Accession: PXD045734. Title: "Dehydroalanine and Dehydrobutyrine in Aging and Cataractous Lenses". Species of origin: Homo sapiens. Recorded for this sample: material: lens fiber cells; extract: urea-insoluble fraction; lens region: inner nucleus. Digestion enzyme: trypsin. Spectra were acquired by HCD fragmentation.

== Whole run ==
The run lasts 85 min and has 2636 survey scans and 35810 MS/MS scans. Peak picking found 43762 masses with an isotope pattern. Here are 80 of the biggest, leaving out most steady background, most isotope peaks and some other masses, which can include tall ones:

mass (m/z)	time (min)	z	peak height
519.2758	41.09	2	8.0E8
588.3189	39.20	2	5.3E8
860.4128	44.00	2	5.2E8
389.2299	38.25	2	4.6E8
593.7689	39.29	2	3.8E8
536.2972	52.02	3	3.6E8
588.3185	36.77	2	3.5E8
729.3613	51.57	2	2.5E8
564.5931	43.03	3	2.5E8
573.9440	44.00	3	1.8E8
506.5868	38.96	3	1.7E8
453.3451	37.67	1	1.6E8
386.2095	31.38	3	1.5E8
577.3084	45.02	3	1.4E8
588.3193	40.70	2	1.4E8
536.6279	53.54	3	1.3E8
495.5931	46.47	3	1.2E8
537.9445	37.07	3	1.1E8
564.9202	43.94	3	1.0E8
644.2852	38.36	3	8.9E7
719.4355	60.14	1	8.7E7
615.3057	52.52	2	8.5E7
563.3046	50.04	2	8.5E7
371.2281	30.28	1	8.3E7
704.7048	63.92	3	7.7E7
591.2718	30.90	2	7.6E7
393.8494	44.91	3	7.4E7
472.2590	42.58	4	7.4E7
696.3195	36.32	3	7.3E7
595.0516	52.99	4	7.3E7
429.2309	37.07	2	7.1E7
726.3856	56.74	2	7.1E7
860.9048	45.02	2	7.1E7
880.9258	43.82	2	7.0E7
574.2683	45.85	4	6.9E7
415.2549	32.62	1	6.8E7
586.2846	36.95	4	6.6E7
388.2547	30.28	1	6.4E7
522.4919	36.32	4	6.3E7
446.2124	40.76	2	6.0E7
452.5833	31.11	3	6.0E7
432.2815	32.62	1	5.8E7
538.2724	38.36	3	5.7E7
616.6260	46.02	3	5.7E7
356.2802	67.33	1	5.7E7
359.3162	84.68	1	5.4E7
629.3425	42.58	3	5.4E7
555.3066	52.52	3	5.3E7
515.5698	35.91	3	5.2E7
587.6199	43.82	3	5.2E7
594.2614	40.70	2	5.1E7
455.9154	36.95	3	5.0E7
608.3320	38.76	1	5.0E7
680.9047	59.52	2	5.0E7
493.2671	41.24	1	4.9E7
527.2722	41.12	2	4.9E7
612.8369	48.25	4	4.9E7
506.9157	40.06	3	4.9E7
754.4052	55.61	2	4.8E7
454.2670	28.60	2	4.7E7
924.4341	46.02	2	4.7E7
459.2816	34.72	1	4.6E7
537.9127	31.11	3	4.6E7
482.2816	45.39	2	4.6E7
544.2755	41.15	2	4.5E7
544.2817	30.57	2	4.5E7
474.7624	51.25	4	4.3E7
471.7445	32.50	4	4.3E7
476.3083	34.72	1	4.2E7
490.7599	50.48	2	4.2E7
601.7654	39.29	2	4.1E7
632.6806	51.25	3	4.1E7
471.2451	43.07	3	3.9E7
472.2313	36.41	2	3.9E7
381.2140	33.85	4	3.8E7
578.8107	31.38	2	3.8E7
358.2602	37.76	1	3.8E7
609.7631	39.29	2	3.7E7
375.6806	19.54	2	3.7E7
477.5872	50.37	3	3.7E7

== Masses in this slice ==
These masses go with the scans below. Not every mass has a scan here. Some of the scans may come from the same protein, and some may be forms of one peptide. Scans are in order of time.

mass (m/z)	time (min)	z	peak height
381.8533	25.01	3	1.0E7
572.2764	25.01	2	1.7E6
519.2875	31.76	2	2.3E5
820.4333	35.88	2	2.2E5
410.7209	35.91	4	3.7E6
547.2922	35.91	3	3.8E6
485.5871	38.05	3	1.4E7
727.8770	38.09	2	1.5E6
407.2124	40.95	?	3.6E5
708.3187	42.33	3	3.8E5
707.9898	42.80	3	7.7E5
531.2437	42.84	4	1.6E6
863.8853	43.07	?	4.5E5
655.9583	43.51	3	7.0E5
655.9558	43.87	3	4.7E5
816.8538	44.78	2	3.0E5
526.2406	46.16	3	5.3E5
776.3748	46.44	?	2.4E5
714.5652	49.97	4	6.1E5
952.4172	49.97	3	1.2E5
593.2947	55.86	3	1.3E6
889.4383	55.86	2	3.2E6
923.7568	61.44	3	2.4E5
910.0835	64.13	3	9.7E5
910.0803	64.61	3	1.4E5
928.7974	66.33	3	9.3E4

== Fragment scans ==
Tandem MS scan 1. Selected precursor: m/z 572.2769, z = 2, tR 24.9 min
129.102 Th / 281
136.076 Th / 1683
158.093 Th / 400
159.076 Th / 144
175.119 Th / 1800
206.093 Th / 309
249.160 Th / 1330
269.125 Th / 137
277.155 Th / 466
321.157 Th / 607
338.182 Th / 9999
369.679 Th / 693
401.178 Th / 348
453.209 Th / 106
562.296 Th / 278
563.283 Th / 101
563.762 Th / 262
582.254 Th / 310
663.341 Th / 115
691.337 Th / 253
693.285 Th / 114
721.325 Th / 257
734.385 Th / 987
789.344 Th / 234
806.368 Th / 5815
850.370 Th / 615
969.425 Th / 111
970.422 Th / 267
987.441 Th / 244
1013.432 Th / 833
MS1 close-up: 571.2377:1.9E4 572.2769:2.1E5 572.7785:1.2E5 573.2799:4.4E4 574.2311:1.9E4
Candidates: {"LYEREDYR": "very high"}
Protein: Gamma-crystallin D (CRYGD, P07320)
Peak assignments: immonium Y = 136.076 | y1-17 = 158.093 | y1 = 175.119 | a2 = 249.160 | b2 = 277.155 | y2-17 = 321.157 | y2 = 338.182 | y5^2 = 369.679 | int(RED) = 401.178 | y3 = 453.209 | b4 = 562.296 | parent-17^2 = 563.762 | y4 = 582.254 | a5 = 663.341 | b5 = 691.337 | y5-17 = 721.325 | b6-17 = 789.344 | b6 = 806.368 | y6-17 = 850.370 | b7 = 969.425 | y7-17 = 1013.432

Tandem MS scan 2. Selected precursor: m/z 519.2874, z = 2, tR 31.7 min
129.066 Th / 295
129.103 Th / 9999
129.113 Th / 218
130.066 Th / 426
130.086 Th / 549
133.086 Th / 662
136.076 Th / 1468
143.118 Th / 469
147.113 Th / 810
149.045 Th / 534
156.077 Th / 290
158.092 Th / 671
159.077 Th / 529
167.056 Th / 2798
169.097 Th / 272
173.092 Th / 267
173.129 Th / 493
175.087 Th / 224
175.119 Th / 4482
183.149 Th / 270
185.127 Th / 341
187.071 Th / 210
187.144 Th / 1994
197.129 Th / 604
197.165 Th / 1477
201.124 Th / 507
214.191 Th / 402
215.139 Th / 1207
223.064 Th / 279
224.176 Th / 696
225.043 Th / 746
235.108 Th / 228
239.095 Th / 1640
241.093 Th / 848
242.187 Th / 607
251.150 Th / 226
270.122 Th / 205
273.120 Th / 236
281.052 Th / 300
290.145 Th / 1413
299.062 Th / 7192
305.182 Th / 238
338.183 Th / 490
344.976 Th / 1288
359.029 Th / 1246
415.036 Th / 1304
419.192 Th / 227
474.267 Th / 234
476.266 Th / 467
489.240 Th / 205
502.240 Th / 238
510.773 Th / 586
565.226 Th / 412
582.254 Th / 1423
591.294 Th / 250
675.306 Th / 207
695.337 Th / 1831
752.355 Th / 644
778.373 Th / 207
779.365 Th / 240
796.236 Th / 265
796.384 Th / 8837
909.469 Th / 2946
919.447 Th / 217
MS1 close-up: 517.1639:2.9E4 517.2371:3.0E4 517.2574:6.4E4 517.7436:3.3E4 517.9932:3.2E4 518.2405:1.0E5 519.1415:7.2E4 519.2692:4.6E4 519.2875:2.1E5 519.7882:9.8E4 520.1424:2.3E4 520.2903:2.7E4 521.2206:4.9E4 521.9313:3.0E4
Candidates: {"KITLYEDR": "very high"}
Protein: Gamma-crystallin D (CRYGD, P07320)
Peak assignments: immonium R = 129.113 | immonium Y = 136.076 | y1-17 = 158.092 | y1 = 175.119 | a2 = 214.191 | b2-18 = 224.176 | b2 = 242.187 | y2-17 = 273.120 | y2 = 290.145 | y3 = 419.192 | parent-17^2 = 510.773 | y4-17 = 565.226 | y4 = 582.254 | y5 = 695.337 | y6-18 = 778.373 | y6-17 = 779.365 | y6 = 796.384 | y7 = 909.469

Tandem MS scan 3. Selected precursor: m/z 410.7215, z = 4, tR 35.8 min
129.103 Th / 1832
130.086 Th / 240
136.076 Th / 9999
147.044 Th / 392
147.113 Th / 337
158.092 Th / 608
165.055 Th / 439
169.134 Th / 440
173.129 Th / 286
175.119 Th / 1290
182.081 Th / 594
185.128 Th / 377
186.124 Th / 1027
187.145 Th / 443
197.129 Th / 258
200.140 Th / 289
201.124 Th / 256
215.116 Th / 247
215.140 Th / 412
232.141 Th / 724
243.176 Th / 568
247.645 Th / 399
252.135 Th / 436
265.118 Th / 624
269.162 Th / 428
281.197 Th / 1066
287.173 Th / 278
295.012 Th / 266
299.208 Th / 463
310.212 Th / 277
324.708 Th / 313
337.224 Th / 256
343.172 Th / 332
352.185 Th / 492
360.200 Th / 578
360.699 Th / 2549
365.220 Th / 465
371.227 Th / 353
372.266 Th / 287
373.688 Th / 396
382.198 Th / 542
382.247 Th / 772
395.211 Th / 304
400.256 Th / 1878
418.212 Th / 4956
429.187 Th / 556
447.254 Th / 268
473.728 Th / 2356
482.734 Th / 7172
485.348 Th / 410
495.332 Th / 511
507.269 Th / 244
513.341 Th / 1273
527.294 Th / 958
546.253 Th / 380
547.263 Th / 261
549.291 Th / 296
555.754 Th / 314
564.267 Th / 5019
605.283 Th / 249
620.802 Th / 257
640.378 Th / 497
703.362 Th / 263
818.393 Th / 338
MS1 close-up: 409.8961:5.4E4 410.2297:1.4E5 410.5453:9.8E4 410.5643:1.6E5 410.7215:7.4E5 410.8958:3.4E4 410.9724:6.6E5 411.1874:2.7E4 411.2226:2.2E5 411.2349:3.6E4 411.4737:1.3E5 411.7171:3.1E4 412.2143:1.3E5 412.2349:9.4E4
Candidates: {"GKITLYEDRGFQGR": "very high"}
Protein: Gamma-crystallin D (CRYGD, P07320)
Peak assignments: immonium Y = 136.076 | y1-17 = 158.092 | y1 = 175.119 | b2 = 186.124 | int(IT-28) = 187.145 | int(IT-18) = 197.129 | y2-17 = 215.116 | int(IT) = 215.140 | y2 = 232.141 | b3-18 = 281.197 | b3 = 299.208 | y3-17 = 343.172 | y6-17^2 = 352.185 | y3 = 360.200 | y6^2 = 360.699 | b4-18 = 382.247 | b4 = 400.256 | y7^2 = 418.212 | y8-18^2 = 473.728 | y8^2 = 482.734 | a5 = 485.348 | b5-18 = 495.332 | y4 = 507.269 | b5 = 513.341 | y5-17 = 547.263 | y9-17^2 = 555.754 | y9^2 = 564.267 | y10^2 = 620.802 | y6-17 = 703.362 | y7-17 = 818.393

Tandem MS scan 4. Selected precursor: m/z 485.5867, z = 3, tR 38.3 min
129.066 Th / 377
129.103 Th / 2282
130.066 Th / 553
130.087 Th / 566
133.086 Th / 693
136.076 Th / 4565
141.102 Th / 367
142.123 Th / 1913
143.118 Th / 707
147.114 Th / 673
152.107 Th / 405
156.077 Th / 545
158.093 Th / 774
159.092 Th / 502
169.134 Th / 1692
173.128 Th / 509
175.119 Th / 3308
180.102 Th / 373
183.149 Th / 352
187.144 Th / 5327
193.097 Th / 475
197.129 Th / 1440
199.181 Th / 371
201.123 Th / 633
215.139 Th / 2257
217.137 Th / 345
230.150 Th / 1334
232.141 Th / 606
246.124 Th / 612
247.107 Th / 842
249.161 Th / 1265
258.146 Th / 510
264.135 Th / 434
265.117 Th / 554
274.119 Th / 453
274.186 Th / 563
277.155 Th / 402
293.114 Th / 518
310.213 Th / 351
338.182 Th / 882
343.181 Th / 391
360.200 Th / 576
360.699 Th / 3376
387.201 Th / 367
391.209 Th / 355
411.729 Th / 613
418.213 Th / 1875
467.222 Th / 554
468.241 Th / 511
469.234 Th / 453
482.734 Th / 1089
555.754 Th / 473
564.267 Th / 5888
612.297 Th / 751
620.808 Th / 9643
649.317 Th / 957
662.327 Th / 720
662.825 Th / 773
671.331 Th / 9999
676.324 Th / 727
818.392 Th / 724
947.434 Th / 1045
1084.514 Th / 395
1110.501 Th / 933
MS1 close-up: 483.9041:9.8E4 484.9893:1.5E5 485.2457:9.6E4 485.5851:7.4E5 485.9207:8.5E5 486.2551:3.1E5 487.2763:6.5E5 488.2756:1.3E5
Against scan 3, this peptide measures about 185.12 Da lighter. Shared peaks include that scan's y1, y2, y3, y6^2, y7^2, y8^2, y9^2 and y10^2. Moved by the same mass: that scan's b4 to 215.139 (b2 here).
Candidates: {"ITLYEDRGFQGR": "very high"}
Protein: Gamma-crystallin D (CRYGD, P07320)
Peak assignments: immonium Y = 136.076 | y1-17 = 158.093 | y1 = 175.119 | a2 = 187.144 | b2-18 = 197.129 | b2 = 215.139 | y2 = 232.141 | int(LY-28) = 249.161 | int(YE-28) = 265.117 | int(LY) = 277.155 | int(YE) = 293.114 | b3-18 = 310.213 | y3 = 360.200 | y6^2 = 360.699 | y7^2 = 418.213 | y8^2 = 482.734 | y9-17^2 = 555.754 | y9^2 = 564.267 | y10^2 = 620.808 | y11-18^2 = 662.327 | y11-17^2 = 662.825 | y11^2 = 671.331 | y7-17 = 818.392 | y8-17 = 947.434 | y9-17 = 1110.501

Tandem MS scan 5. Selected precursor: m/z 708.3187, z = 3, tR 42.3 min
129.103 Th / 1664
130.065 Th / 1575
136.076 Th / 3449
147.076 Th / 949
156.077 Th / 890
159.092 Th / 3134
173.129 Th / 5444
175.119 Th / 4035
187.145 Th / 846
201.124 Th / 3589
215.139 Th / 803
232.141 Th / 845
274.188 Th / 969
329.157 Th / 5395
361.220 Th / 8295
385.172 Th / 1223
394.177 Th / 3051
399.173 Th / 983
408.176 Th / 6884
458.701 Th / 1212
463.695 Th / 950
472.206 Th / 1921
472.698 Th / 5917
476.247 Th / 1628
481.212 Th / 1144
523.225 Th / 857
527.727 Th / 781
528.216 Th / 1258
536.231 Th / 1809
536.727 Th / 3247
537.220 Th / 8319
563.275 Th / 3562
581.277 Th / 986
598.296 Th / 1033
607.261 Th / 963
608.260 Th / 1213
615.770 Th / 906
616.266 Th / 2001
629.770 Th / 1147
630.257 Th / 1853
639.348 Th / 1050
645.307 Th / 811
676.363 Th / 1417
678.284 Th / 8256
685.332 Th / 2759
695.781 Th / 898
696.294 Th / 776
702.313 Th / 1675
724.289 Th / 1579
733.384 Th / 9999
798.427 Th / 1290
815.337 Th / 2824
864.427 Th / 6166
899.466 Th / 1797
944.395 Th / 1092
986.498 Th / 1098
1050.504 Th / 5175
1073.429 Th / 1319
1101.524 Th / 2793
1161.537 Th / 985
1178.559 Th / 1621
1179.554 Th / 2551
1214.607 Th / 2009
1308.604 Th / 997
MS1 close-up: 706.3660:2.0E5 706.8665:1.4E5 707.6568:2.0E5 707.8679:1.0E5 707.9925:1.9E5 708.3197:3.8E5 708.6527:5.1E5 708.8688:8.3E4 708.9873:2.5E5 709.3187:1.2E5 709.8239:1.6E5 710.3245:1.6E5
Candidates: {"RGDYADHQ[Deamidated]Q[Deamidated]WMGLSDSVR": "very high"}
Protein: Gamma-crystallin D (CRYGD, P07320)
Peak assignments: immonium Y = 136.076 | b3-18^2 = 156.077 | immonium W = 159.092 | int(LS-28) = 173.129 | y1 = 175.119 | int(LS) = 201.124 | y2 = 274.188 | b3 = 329.157 | y3 = 361.220 | b7-18^2 = 399.173 | b7^2 = 408.176 | b8-18^2 = 463.695 | b8^2 = 472.698 | y4 = 476.247 | b9-18^2 = 528.216 | b9^2 = 537.220 | y5 = 563.275 | y10-18^2 = 581.277 | b10^2 = 630.257 | y6 = 676.363 | b6 = 678.284 | b11^2 = 695.781 | parent-18^3 = 702.313 | b12^2 = 724.289 | y7 = 733.384 | b7 = 815.337 | y8 = 864.427 | b8 = 944.395 | y9 = 1050.504 | b9 = 1073.429 | y10-18 = 1161.537 | y10 = 1179.554

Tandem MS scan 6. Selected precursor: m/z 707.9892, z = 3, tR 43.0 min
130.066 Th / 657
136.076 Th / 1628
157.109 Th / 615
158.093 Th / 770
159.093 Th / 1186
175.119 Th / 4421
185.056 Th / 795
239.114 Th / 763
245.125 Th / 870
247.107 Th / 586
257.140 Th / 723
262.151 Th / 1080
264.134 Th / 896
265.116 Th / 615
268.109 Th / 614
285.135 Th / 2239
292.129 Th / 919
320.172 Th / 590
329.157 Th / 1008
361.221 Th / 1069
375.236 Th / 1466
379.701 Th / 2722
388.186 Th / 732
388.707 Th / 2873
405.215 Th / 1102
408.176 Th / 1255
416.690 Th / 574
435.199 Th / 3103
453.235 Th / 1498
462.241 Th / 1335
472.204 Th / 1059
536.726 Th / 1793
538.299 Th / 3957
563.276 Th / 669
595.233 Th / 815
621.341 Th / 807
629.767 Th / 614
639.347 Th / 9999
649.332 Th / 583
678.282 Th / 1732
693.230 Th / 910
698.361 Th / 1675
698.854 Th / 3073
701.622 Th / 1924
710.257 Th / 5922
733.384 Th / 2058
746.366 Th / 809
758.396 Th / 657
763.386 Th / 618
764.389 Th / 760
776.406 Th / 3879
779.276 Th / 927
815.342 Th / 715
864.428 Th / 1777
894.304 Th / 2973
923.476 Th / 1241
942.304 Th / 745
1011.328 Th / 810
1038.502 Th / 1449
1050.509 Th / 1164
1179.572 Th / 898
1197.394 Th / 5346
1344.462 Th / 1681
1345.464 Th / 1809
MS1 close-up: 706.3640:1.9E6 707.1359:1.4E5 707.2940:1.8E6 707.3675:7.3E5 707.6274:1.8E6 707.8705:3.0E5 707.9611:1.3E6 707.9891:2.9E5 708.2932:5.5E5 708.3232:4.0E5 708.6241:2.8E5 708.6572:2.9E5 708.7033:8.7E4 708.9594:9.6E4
Relative to scan 5, this peptide measures about 0.99 Da lighter. Recurring here: that scan's b7, b7^2, y1, y3, y5, y7, y8 and y9. Shifted by that mass, divided by the ion's charge: that scan's b8^2 to 472.204, b9^2 to 536.726, b10^2 to 629.767.
Candidates: {"RGDYADHQQ[Deamidated]WMGLSDSVR": "high", "RGDYADHQ[Deamidated]QWMGLSDSVR": "very low"}
Protein: Gamma-crystallin D (CRYGD, P07320)
Peak assignments, taking the likeliest candidate: immonium Y = 136.076 | y1-18 = 157.109 | y1-17 = 158.093 | immonium W = 159.093 | y1 = 175.119 | b3 = 329.157 | y3 = 361.221 | b7^2 = 408.176 | b8^2 = 472.204 | b9^2 = 536.726 | y5 = 563.276 | b10^2 = 629.767 | b6 = 678.282 | y7 = 733.384 | b7 = 815.342 | y8 = 864.428 | y9 = 1050.509

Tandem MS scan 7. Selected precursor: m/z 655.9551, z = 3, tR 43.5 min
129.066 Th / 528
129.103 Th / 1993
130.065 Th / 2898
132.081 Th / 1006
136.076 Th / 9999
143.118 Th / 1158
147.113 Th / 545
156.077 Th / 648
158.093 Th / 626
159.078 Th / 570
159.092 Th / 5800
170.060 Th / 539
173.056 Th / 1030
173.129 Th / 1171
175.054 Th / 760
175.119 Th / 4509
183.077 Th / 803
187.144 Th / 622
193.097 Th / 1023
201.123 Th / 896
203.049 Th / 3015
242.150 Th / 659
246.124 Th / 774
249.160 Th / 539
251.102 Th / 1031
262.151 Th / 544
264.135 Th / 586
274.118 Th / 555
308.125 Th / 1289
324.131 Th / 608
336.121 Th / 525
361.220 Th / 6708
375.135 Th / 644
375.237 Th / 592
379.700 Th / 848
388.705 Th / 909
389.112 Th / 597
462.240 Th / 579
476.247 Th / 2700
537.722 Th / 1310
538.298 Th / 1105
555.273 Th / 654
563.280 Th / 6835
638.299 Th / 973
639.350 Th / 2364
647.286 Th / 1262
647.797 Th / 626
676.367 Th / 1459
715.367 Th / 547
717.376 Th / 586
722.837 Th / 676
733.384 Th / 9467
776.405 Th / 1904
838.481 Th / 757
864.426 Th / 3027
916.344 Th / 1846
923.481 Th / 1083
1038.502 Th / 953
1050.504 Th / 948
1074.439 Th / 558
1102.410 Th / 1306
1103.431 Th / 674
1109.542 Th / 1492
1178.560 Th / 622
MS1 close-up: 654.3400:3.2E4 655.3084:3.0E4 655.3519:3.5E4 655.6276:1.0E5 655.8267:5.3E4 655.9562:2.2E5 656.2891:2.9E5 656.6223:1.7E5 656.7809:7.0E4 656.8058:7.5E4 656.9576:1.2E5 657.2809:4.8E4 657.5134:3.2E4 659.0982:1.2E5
Compared with scan 6, the neutral mass is about 156.10 Da lighter. Recurring here: that scan's y1, y3, y5, y7, y8 and y9. Moved by the same mass: scan 6's b3 to 173.056 (b2 here).
Candidates: {"GDYADHQ[Deamidated]QWMGLSDSVR": "moderate", "GDYADHQQ[Deamidated]WMGLSDSVR": "very low"}
Protein: Gamma-crystallin D (CRYGD, P07320)
Peak assignments, taking the likeliest candidate: immonium Y = 136.076 | y1-17 = 158.093 | immonium W = 159.092 | b2 = 173.056 | int(LS-28) = 173.129 | y1 = 175.119 | int(LS) = 201.123 | a3 = 308.125 | int(ADH) = 324.131 | b3 = 336.121 | y3 = 361.220 | y4 = 476.247 | y5 = 563.280 | y6 = 676.367 | y12^2 = 722.837 | y7 = 733.384 | y8 = 864.426 | b8 = 916.344 | y9 = 1050.504 | y10 = 1178.560

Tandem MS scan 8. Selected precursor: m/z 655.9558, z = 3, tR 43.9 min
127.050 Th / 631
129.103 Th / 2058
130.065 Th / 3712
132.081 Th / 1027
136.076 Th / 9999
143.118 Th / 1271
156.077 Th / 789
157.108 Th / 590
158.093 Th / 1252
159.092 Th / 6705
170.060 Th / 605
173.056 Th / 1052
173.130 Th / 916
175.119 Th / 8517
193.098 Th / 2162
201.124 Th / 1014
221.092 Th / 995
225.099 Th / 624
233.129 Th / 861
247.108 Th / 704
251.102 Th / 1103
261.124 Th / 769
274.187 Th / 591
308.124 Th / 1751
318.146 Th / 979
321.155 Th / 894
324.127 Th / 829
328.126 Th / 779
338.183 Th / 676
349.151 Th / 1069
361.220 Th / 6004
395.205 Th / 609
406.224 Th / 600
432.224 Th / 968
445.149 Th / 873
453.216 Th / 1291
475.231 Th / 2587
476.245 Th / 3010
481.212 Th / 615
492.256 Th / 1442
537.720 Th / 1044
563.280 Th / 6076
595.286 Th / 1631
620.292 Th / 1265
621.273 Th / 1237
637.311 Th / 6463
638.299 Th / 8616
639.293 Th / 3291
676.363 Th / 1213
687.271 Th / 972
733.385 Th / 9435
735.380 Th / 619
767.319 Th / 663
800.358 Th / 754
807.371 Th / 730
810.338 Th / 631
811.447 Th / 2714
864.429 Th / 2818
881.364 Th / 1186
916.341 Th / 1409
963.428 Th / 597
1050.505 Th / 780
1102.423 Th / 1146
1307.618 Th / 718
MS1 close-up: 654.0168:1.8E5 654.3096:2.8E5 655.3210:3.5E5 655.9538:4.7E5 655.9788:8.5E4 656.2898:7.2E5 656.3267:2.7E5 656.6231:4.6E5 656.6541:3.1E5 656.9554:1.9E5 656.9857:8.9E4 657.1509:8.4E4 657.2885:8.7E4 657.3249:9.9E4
Against scan 6, the neutral mass is about 156.10 Da lighter. Recurring here: that scan's y1, y3, y5, y7, y8 and y9. Shifted by that mass: that scan's b3 to 173.056 (b2 here).
Candidates: {"GDYADHQQ[Deamidated]WMGLSDSVR": "low", "GDYADHQ[Deamidated]QWMGLSDSVR": "low"}
Protein: Gamma-crystallin D (CRYGD, P07320)
Peak assignments, taking the likeliest candidate: immonium Y = 136.076 | y1-18 = 157.108 | y1-17 = 158.093 | immonium W = 159.092 | b2 = 173.056 | int(LS-28) = 173.130 | y1 = 175.119 | int(LS) = 201.124 | y2 = 274.187 | a3 = 308.124 | y3 = 361.220 | y4 = 476.245 | y5 = 563.280 | y6 = 676.363 | y7 = 733.385 | y8 = 864.429 | b8 = 916.341 | y9 = 1050.505 | b9 = 1102.423 | y11 = 1307.618

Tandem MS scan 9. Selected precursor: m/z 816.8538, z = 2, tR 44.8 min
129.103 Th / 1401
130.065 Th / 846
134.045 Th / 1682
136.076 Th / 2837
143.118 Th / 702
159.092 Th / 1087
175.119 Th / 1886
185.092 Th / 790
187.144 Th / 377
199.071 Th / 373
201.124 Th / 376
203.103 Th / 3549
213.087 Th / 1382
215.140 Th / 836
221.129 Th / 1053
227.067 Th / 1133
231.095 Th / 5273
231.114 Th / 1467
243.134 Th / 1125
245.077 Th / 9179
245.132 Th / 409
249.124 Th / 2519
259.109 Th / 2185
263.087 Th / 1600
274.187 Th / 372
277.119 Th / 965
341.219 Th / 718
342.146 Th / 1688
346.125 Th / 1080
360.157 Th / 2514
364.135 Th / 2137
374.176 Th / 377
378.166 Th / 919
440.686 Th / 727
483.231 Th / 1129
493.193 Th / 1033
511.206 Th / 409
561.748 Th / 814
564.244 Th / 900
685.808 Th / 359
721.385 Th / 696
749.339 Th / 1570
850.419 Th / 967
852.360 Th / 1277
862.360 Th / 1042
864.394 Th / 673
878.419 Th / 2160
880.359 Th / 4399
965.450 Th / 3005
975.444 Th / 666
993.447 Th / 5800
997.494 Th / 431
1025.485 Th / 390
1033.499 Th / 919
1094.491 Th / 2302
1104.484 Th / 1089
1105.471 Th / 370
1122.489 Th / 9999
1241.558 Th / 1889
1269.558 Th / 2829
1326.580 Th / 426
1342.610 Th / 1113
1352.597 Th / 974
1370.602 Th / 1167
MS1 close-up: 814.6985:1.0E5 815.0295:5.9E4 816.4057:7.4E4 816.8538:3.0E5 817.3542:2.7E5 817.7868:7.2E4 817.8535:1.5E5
Candidates: {"EDYRGQMIEFTED": "very high"}
Protein: Gamma-crystallin D (CRYGD, P07320)
Peak assignments: y1 = 134.045 | immonium Y = 136.076 | int(IE-28) = 215.140 | int(FT-28) = 221.129 | b2-18 = 227.067 | int(FT-18) = 231.114 | int(IE) = 243.134 | b2 = 245.077 | int(MI) = 245.132 | int(FT) = 249.124 | int(EF-18) = 259.109 | y2 = 263.087 | int(EF) = 277.119 | y3-18 = 346.125 | int(EFT-18) = 360.157 | y3 = 364.135 | int(MIE) = 374.176 | int(EFT) = 378.166 | b7^2 = 440.686 | y4-18 = 493.193 | y4 = 511.206 | b9^2 = 561.748 | b4 = 564.244 | b11^2 = 685.808 | b7-18 = 862.360 | b7 = 880.359 | a8 = 965.450 | b8-18 = 975.444 | b8 = 993.447 | a9 = 1094.491 | b9-18 = 1104.484 | b9-17 = 1105.471 | b9 = 1122.489 | a10 = 1241.558 | b10 = 1269.558 | a11 = 1342.610 | b11-18 = 1352.597 | b11 = 1370.602

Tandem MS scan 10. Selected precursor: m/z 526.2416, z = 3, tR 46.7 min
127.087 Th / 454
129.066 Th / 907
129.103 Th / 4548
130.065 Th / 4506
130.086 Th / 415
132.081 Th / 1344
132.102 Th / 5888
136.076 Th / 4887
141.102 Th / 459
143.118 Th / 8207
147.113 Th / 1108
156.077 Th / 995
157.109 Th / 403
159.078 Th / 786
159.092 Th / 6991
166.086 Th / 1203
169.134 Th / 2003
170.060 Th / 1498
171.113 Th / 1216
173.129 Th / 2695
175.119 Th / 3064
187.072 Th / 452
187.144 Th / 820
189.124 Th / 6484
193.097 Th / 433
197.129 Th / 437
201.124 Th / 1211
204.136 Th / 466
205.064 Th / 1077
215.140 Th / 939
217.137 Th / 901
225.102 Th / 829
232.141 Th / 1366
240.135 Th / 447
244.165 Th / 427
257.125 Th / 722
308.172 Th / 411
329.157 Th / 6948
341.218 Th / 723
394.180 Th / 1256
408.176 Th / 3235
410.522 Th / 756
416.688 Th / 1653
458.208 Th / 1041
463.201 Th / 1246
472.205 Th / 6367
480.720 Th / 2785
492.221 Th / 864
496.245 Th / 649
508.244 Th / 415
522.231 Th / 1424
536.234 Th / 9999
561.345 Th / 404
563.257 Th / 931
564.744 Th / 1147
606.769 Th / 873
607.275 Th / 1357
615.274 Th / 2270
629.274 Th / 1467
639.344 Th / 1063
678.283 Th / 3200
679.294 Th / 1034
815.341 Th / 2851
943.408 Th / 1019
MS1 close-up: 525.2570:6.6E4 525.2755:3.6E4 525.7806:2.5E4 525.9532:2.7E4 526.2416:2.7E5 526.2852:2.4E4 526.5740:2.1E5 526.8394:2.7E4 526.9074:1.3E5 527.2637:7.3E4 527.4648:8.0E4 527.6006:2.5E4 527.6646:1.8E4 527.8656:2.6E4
Against scan 6, this peptide measures about 545.24 Da lighter. The peaks in common include scan 6's b3, b6, b7, b7^2 and b8^2.
Candidates: {"RGDYADHQQWMGL": "very high"}
Protein: Gamma-crystallin D (CRYGD, P07320)
Peak assignments: y1 = 132.102 | immonium Y = 136.076 | b3-18^2 = 156.077 | int(AD-28) = 159.078 | immonium W = 159.092 | y2-18 = 171.113 | int(AD) = 187.072 | y2 = 189.124 | int(QQ) = 257.125 | b3 = 329.157 | b7^2 = 408.176 | b8-18^2 = 463.201 | b8^2 = 472.205 | b4 = 492.221 | b9^2 = 536.234 | b5 = 563.257 | b10^2 = 629.274 | b6 = 678.283 | b7 = 815.341 | b8 = 943.408

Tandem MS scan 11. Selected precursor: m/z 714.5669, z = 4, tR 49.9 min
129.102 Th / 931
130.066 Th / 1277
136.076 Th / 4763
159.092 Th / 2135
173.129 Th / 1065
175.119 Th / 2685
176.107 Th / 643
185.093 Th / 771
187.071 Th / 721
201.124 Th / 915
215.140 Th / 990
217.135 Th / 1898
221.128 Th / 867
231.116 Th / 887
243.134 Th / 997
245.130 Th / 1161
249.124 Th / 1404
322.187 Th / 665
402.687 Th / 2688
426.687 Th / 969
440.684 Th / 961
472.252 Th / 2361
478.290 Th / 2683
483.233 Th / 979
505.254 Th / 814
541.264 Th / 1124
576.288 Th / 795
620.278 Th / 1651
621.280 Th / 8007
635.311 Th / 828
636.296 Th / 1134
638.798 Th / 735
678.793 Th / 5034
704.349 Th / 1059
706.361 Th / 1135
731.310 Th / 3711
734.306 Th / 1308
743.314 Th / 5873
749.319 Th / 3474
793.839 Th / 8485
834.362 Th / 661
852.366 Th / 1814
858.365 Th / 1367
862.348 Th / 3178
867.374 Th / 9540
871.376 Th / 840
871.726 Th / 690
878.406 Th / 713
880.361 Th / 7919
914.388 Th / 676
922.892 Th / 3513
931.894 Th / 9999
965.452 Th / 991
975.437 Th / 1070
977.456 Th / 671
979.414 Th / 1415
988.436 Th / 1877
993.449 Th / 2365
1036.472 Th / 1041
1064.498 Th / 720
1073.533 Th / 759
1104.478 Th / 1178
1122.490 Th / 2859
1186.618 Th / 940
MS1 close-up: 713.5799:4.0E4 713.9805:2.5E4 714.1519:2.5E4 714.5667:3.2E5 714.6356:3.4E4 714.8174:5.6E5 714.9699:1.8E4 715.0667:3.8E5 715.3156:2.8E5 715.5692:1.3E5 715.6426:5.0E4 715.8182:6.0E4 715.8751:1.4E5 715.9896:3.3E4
Relative to scan 9, the neutral mass is about 1222.55 Da heavier. Recurring here: that scan's b7, b7^2, b8 and b9.
Candidates: {"EDYRGQMIEFTEDC[Carbamidomethyl]SC[Carbamidomethyl]LQDRFR": "very high"}
Protein: Gamma-crystallin D (CRYGD, P07320)
Peak assignments: immonium Y = 136.076 | y1 = 175.119 | int(IE-28) = 215.140 | int(MI-28) = 217.135 | int(FT-28) = 221.128 | int(IE) = 243.134 | int(MI) = 245.130 | int(FT) = 249.124 | y2 = 322.187 | b7^2 = 440.684 | y3 = 478.290 | int(YRGQ) = 505.254 | y8^2 = 541.264 | y4-17 = 576.288 | y9^2 = 621.280 | y10^2 = 678.793 | y5-17 = 704.349 | b6-18 = 731.310 | y11-18^2 = 734.306 | y11^2 = 743.314 | b6 = 749.319 | y12^2 = 793.839 | a7 = 852.366 | y13-18^2 = 858.365 | b7-18 = 862.348 | y13^2 = 867.374 | b7 = 880.361 | y14-18^2 = 922.892 | y14^2 = 931.894 | a8 = 965.452 | b8-18 = 975.437 | y7-17 = 977.456 | y15^2 = 988.436 | b8 = 993.449 | y8-17 = 1064.498 | b9-18 = 1104.478 | b9 = 1122.490

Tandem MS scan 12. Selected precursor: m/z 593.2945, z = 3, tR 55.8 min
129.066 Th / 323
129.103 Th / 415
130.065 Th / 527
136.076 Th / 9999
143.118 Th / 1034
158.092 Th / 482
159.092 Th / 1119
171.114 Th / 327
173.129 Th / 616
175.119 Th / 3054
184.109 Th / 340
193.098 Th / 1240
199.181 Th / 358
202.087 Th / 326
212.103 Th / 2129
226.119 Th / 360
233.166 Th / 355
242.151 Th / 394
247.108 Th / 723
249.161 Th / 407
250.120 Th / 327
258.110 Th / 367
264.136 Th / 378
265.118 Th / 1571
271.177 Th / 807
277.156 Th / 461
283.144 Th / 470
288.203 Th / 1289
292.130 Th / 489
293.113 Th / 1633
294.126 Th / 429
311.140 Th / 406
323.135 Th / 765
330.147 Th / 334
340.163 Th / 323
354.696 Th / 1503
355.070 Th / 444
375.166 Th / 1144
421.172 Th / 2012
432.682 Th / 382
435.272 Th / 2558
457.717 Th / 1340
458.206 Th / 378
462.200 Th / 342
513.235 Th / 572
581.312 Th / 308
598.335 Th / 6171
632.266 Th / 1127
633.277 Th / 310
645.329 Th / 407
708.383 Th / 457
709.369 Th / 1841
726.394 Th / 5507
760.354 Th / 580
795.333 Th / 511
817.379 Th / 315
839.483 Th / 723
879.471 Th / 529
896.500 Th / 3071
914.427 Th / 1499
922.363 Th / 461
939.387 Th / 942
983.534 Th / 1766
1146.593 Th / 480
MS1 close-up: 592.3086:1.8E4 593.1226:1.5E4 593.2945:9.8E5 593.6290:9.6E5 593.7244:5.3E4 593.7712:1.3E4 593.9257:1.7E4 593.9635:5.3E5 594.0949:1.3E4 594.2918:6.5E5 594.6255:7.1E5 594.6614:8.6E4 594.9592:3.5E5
Candidates: {"YEQPNYSGLQYFLR": "very high"}
Protein: Gamma-crystallin D (CRYGD, P07320)
Peak assignments: immonium Y = 136.076 | int(GL-28) = 143.118 | y1-17 = 158.092 | int(GL) = 171.114 | y1 = 175.119 | int(PN-28) = 184.109 | int(PN) = 212.103 | int(QP) = 226.119 | int(LQ) = 242.151 | int(EQ) = 258.110 | int(QY-28) = 264.136 | a2 = 265.118 | y2-17 = 271.177 | int(YF-28) = 283.144 | y2 = 288.203 | int(QY) = 292.130 | b2 = 293.113 | int(YF) = 311.140 | int(QPN) = 340.163 | int(PNY) = 375.166 | b3 = 421.172 | y3 = 435.272 | int(PNYS) = 462.200 | y4-17 = 581.312 | y4 = 598.335 | b5 = 632.266 | y5-17 = 709.369 | y5 = 726.394 | b6 = 795.333 | y6 = 839.483 | y7-17 = 879.471 | y7 = 896.500 | b8-17 = 922.363 | b8 = 939.387 | y8 = 983.534 | y9 = 1146.593

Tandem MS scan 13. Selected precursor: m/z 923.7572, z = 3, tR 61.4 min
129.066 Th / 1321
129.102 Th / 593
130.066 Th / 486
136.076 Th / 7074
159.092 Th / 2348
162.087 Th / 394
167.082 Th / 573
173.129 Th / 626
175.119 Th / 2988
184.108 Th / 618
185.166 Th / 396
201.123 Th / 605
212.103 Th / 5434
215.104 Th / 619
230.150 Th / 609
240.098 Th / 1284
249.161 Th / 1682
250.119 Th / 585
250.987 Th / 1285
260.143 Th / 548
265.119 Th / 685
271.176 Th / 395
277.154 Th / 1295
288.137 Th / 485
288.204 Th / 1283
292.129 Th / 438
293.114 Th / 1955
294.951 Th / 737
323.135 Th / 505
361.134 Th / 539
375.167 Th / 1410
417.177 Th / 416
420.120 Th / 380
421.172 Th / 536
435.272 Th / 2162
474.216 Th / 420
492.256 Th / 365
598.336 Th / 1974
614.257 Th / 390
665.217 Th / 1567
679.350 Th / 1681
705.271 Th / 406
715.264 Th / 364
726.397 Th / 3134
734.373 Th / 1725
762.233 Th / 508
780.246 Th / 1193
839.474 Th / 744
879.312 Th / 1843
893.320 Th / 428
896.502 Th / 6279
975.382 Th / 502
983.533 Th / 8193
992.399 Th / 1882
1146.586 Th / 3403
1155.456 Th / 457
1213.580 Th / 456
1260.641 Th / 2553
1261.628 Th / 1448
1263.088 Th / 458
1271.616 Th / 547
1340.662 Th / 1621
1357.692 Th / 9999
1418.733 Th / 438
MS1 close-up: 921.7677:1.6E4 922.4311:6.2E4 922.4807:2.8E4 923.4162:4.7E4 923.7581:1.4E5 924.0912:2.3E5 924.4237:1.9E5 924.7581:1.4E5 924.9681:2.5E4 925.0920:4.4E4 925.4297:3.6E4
Candidates: unidentified

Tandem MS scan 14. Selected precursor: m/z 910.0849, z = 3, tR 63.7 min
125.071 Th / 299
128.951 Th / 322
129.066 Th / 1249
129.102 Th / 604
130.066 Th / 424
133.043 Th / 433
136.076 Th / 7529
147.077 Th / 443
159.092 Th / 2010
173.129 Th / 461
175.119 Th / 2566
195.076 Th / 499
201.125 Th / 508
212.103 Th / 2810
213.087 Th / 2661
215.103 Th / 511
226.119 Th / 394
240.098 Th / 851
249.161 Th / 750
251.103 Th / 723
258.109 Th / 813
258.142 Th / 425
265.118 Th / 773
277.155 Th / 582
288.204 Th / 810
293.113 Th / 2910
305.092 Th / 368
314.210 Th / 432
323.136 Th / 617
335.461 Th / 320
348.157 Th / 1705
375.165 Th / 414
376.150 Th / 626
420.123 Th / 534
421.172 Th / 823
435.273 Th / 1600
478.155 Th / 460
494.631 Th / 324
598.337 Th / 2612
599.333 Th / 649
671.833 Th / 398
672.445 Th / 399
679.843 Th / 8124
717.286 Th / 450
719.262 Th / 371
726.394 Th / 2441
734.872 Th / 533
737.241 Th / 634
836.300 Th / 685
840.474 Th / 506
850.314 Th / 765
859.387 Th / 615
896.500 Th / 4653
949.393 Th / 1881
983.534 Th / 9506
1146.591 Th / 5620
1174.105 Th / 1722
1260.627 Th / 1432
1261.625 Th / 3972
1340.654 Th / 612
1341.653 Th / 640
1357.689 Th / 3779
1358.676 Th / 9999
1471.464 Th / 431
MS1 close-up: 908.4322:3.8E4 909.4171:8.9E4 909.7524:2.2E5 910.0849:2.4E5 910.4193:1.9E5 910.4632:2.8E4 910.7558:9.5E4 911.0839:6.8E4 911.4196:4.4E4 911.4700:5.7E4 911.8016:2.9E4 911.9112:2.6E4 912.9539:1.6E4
Candidates: {"VDSGC[Carbamidomethyl]WMLYEQPN[Deamidated]YSGLQYFLR via the M+1 peak": "high"}
Protein: Gamma-crystallin D (CRYGD, P07320)
Peak assignments: immonium C(cam) = 133.043 | immonium Y = 136.076 | immonium W = 159.092 | y1 = 175.119 | int(PN[Deamidated]) = 213.087 | b2 = 215.103 | int(QP) = 226.119 | int(EQ-18) = 240.098 | int(LY-28) = 249.161 | int(YS) = 251.103 | int(EQ) = 258.109 | int(YE-28) = 265.118 | int(LY) = 277.155 | y2 = 288.204 | int(YE) = 293.113 | int(SGC[Carbamidomethyl]) = 305.092 | int(PN[Deamidated]Y) = 376.150 | int(YEQ) = 421.172 | y3 = 435.273 | int(C[Carbamidomethyl]WM) = 478.155 | y4 = 598.337 | y11^2 = 679.843 | y5 = 726.394 | y12-18^2 = 734.872 | b7 = 836.300 | y7 = 896.500 | b8 = 949.393 | y8 = 983.534 | y9 = 1146.591 | y10 = 1261.625 | y11-18 = 1340.654 | y11-17 = 1341.653 | y11 = 1358.676

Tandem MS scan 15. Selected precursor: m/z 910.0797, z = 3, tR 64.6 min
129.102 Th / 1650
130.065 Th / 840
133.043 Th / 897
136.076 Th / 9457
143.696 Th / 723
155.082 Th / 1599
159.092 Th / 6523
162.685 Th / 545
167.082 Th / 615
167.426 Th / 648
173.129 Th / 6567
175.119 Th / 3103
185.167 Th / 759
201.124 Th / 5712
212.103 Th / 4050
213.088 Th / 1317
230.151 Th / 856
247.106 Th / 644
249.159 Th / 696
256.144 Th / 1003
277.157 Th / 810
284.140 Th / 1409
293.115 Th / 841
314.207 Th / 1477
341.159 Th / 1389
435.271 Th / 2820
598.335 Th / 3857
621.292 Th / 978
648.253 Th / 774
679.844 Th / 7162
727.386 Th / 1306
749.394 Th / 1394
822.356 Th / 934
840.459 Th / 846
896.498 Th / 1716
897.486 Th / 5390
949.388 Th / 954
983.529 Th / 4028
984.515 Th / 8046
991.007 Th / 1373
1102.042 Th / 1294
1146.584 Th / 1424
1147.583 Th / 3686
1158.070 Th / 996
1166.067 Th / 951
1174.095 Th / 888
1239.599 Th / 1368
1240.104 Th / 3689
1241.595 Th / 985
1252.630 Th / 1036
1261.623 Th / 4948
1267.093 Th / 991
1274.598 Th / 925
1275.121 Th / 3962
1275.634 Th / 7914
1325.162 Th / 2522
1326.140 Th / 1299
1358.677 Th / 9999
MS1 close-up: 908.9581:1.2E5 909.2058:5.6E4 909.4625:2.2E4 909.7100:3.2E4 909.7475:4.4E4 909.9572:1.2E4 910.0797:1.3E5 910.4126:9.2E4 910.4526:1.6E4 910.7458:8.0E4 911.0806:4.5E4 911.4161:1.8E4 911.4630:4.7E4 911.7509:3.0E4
Candidates: {"VDSGC[Carbamidomethyl]WMLYEQPNYSGLQ[Deamidated]YFLR via the M+1 peak": "moderate", "VDSGC[Carbamidomethyl]WMLYEQ[Deamidated]PNYSGLQ[Deamidated]YFLR": "very low"}
Protein: Gamma-crystallin D (CRYGD, P07320)
Peak assignments, taking the likeliest candidate: immonium C(cam) = 133.043 | immonium Y = 136.076 | immonium W = 159.092 | y1 = 175.119 | int(PN) = 212.103 | int(LY-28) = 249.159 | int(LY) = 277.157 | int(YE) = 293.115 | y3 = 435.271 | y4 = 598.335 | y11^2 = 679.844 | y5 = 727.386 | y6 = 840.459 | y7 = 897.486 | b8 = 949.388 | y8 = 984.515 | y9 = 1147.583 | y10 = 1261.623 | y11 = 1358.677

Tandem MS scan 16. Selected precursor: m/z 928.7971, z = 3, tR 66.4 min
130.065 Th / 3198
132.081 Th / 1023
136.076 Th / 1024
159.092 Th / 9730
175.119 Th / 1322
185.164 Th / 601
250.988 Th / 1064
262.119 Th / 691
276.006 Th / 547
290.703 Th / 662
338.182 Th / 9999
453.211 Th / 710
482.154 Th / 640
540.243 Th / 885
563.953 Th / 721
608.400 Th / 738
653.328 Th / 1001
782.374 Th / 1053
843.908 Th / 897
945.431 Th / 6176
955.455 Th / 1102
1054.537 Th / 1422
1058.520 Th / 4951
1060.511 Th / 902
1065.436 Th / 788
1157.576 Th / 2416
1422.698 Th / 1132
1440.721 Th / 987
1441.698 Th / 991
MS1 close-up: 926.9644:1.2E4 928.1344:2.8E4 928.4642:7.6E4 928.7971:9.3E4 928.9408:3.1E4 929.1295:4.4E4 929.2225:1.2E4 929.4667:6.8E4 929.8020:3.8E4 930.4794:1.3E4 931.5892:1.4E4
Candidates: {"FNEIHSLNVLEGSWVLYELSN[Deamidated]YR via the M+1 peak": "high"}
Protein: Gamma-crystallin D (CRYGD, P07320)
Peak assignments: immonium Y = 136.076 | immonium W = 159.092 | y1 = 175.119 | b2 = 262.119 | y2 = 338.182 | y3 = 453.211 | y4 = 540.243 | y5 = 653.328 | y6 = 782.374 | y7 = 945.431 | b8 = 955.455 | b9 = 1054.537 | y8 = 1058.520 | y9 = 1157.576 | b13-18 = 1422.698 | b13 = 1440.721

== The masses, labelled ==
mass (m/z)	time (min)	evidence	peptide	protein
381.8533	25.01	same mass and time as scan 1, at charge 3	LYEREDYR	CRYGD
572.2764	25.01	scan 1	LYEREDYR	CRYGD
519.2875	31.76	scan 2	KITLYEDR	CRYGD
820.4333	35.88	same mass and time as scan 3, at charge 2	GKITLYEDRGFQGR	CRYGD
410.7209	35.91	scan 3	GKITLYEDRGFQGR	CRYGD
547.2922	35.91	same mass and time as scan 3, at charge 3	GKITLYEDRGFQGR	CRYGD
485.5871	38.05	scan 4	ITLYEDRGFQGR	CRYGD
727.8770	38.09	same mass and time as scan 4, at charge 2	ITLYEDRGFQGR	CRYGD
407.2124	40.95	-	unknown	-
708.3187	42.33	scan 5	RGDYADHQ[Deamidated]Q[Deamidated]WMGLSDSVR	CRYGD
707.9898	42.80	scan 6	RGDYADHQQ[Deamidated]WMGLSDSVR (site uncertain)	CRYGD
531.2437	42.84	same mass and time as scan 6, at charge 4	RGDYADHQQ[Deamidated]WMGLSDSVR (site uncertain)	CRYGD
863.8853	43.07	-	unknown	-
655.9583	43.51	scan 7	GDYADHQ[Deamidated]QWMGLSDSVR (site uncertain)	CRYGD
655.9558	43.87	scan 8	GDYADHQQ[Deamidated]WMGLSDSVR (site uncertain)	CRYGD
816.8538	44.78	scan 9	EDYRGQMIEFTED	CRYGD
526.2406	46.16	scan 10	RGDYADHQQWMGL	CRYGD
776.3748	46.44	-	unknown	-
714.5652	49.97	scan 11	EDYRGQMIEFTEDC[Carbamidomethyl]SC[Carbamidomethyl]LQDRFR	CRYGD
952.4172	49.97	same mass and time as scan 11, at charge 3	EDYRGQMIEFTEDC[Carbamidomethyl]SC[Carbamidomethyl]LQDRFR	CRYGD
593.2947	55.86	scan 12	YEQPNYSGLQYFLR	CRYGD
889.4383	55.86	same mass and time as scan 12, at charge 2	YEQPNYSGLQYFLR	CRYGD
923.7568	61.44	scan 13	unknown	-
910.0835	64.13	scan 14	VDSGC[Carbamidomethyl]WMLYEQPN[Deamidated]YSGLQYFLR via the M+1 peak	CRYGD
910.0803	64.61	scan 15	VDSGC[Carbamidomethyl]WMLYEQPNYSGLQ[Deamidated]YFLR via the M+1 peak (uncertain)	CRYGD
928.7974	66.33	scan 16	FNEIHSLNVLEGSWVLYELSN[Deamidated]YR via the M+1 peak	CRYGD

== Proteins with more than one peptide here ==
- Scans 1, 2, 3, 4, 5, 6, 7, 8, 9, 10, 11, 12, 14, 15 and 16: 12 peptides of Gamma-crystallin D (CRYGD, P07320). These scans cover residues 2-15, 38-77 and 92-140 of its 174 residues.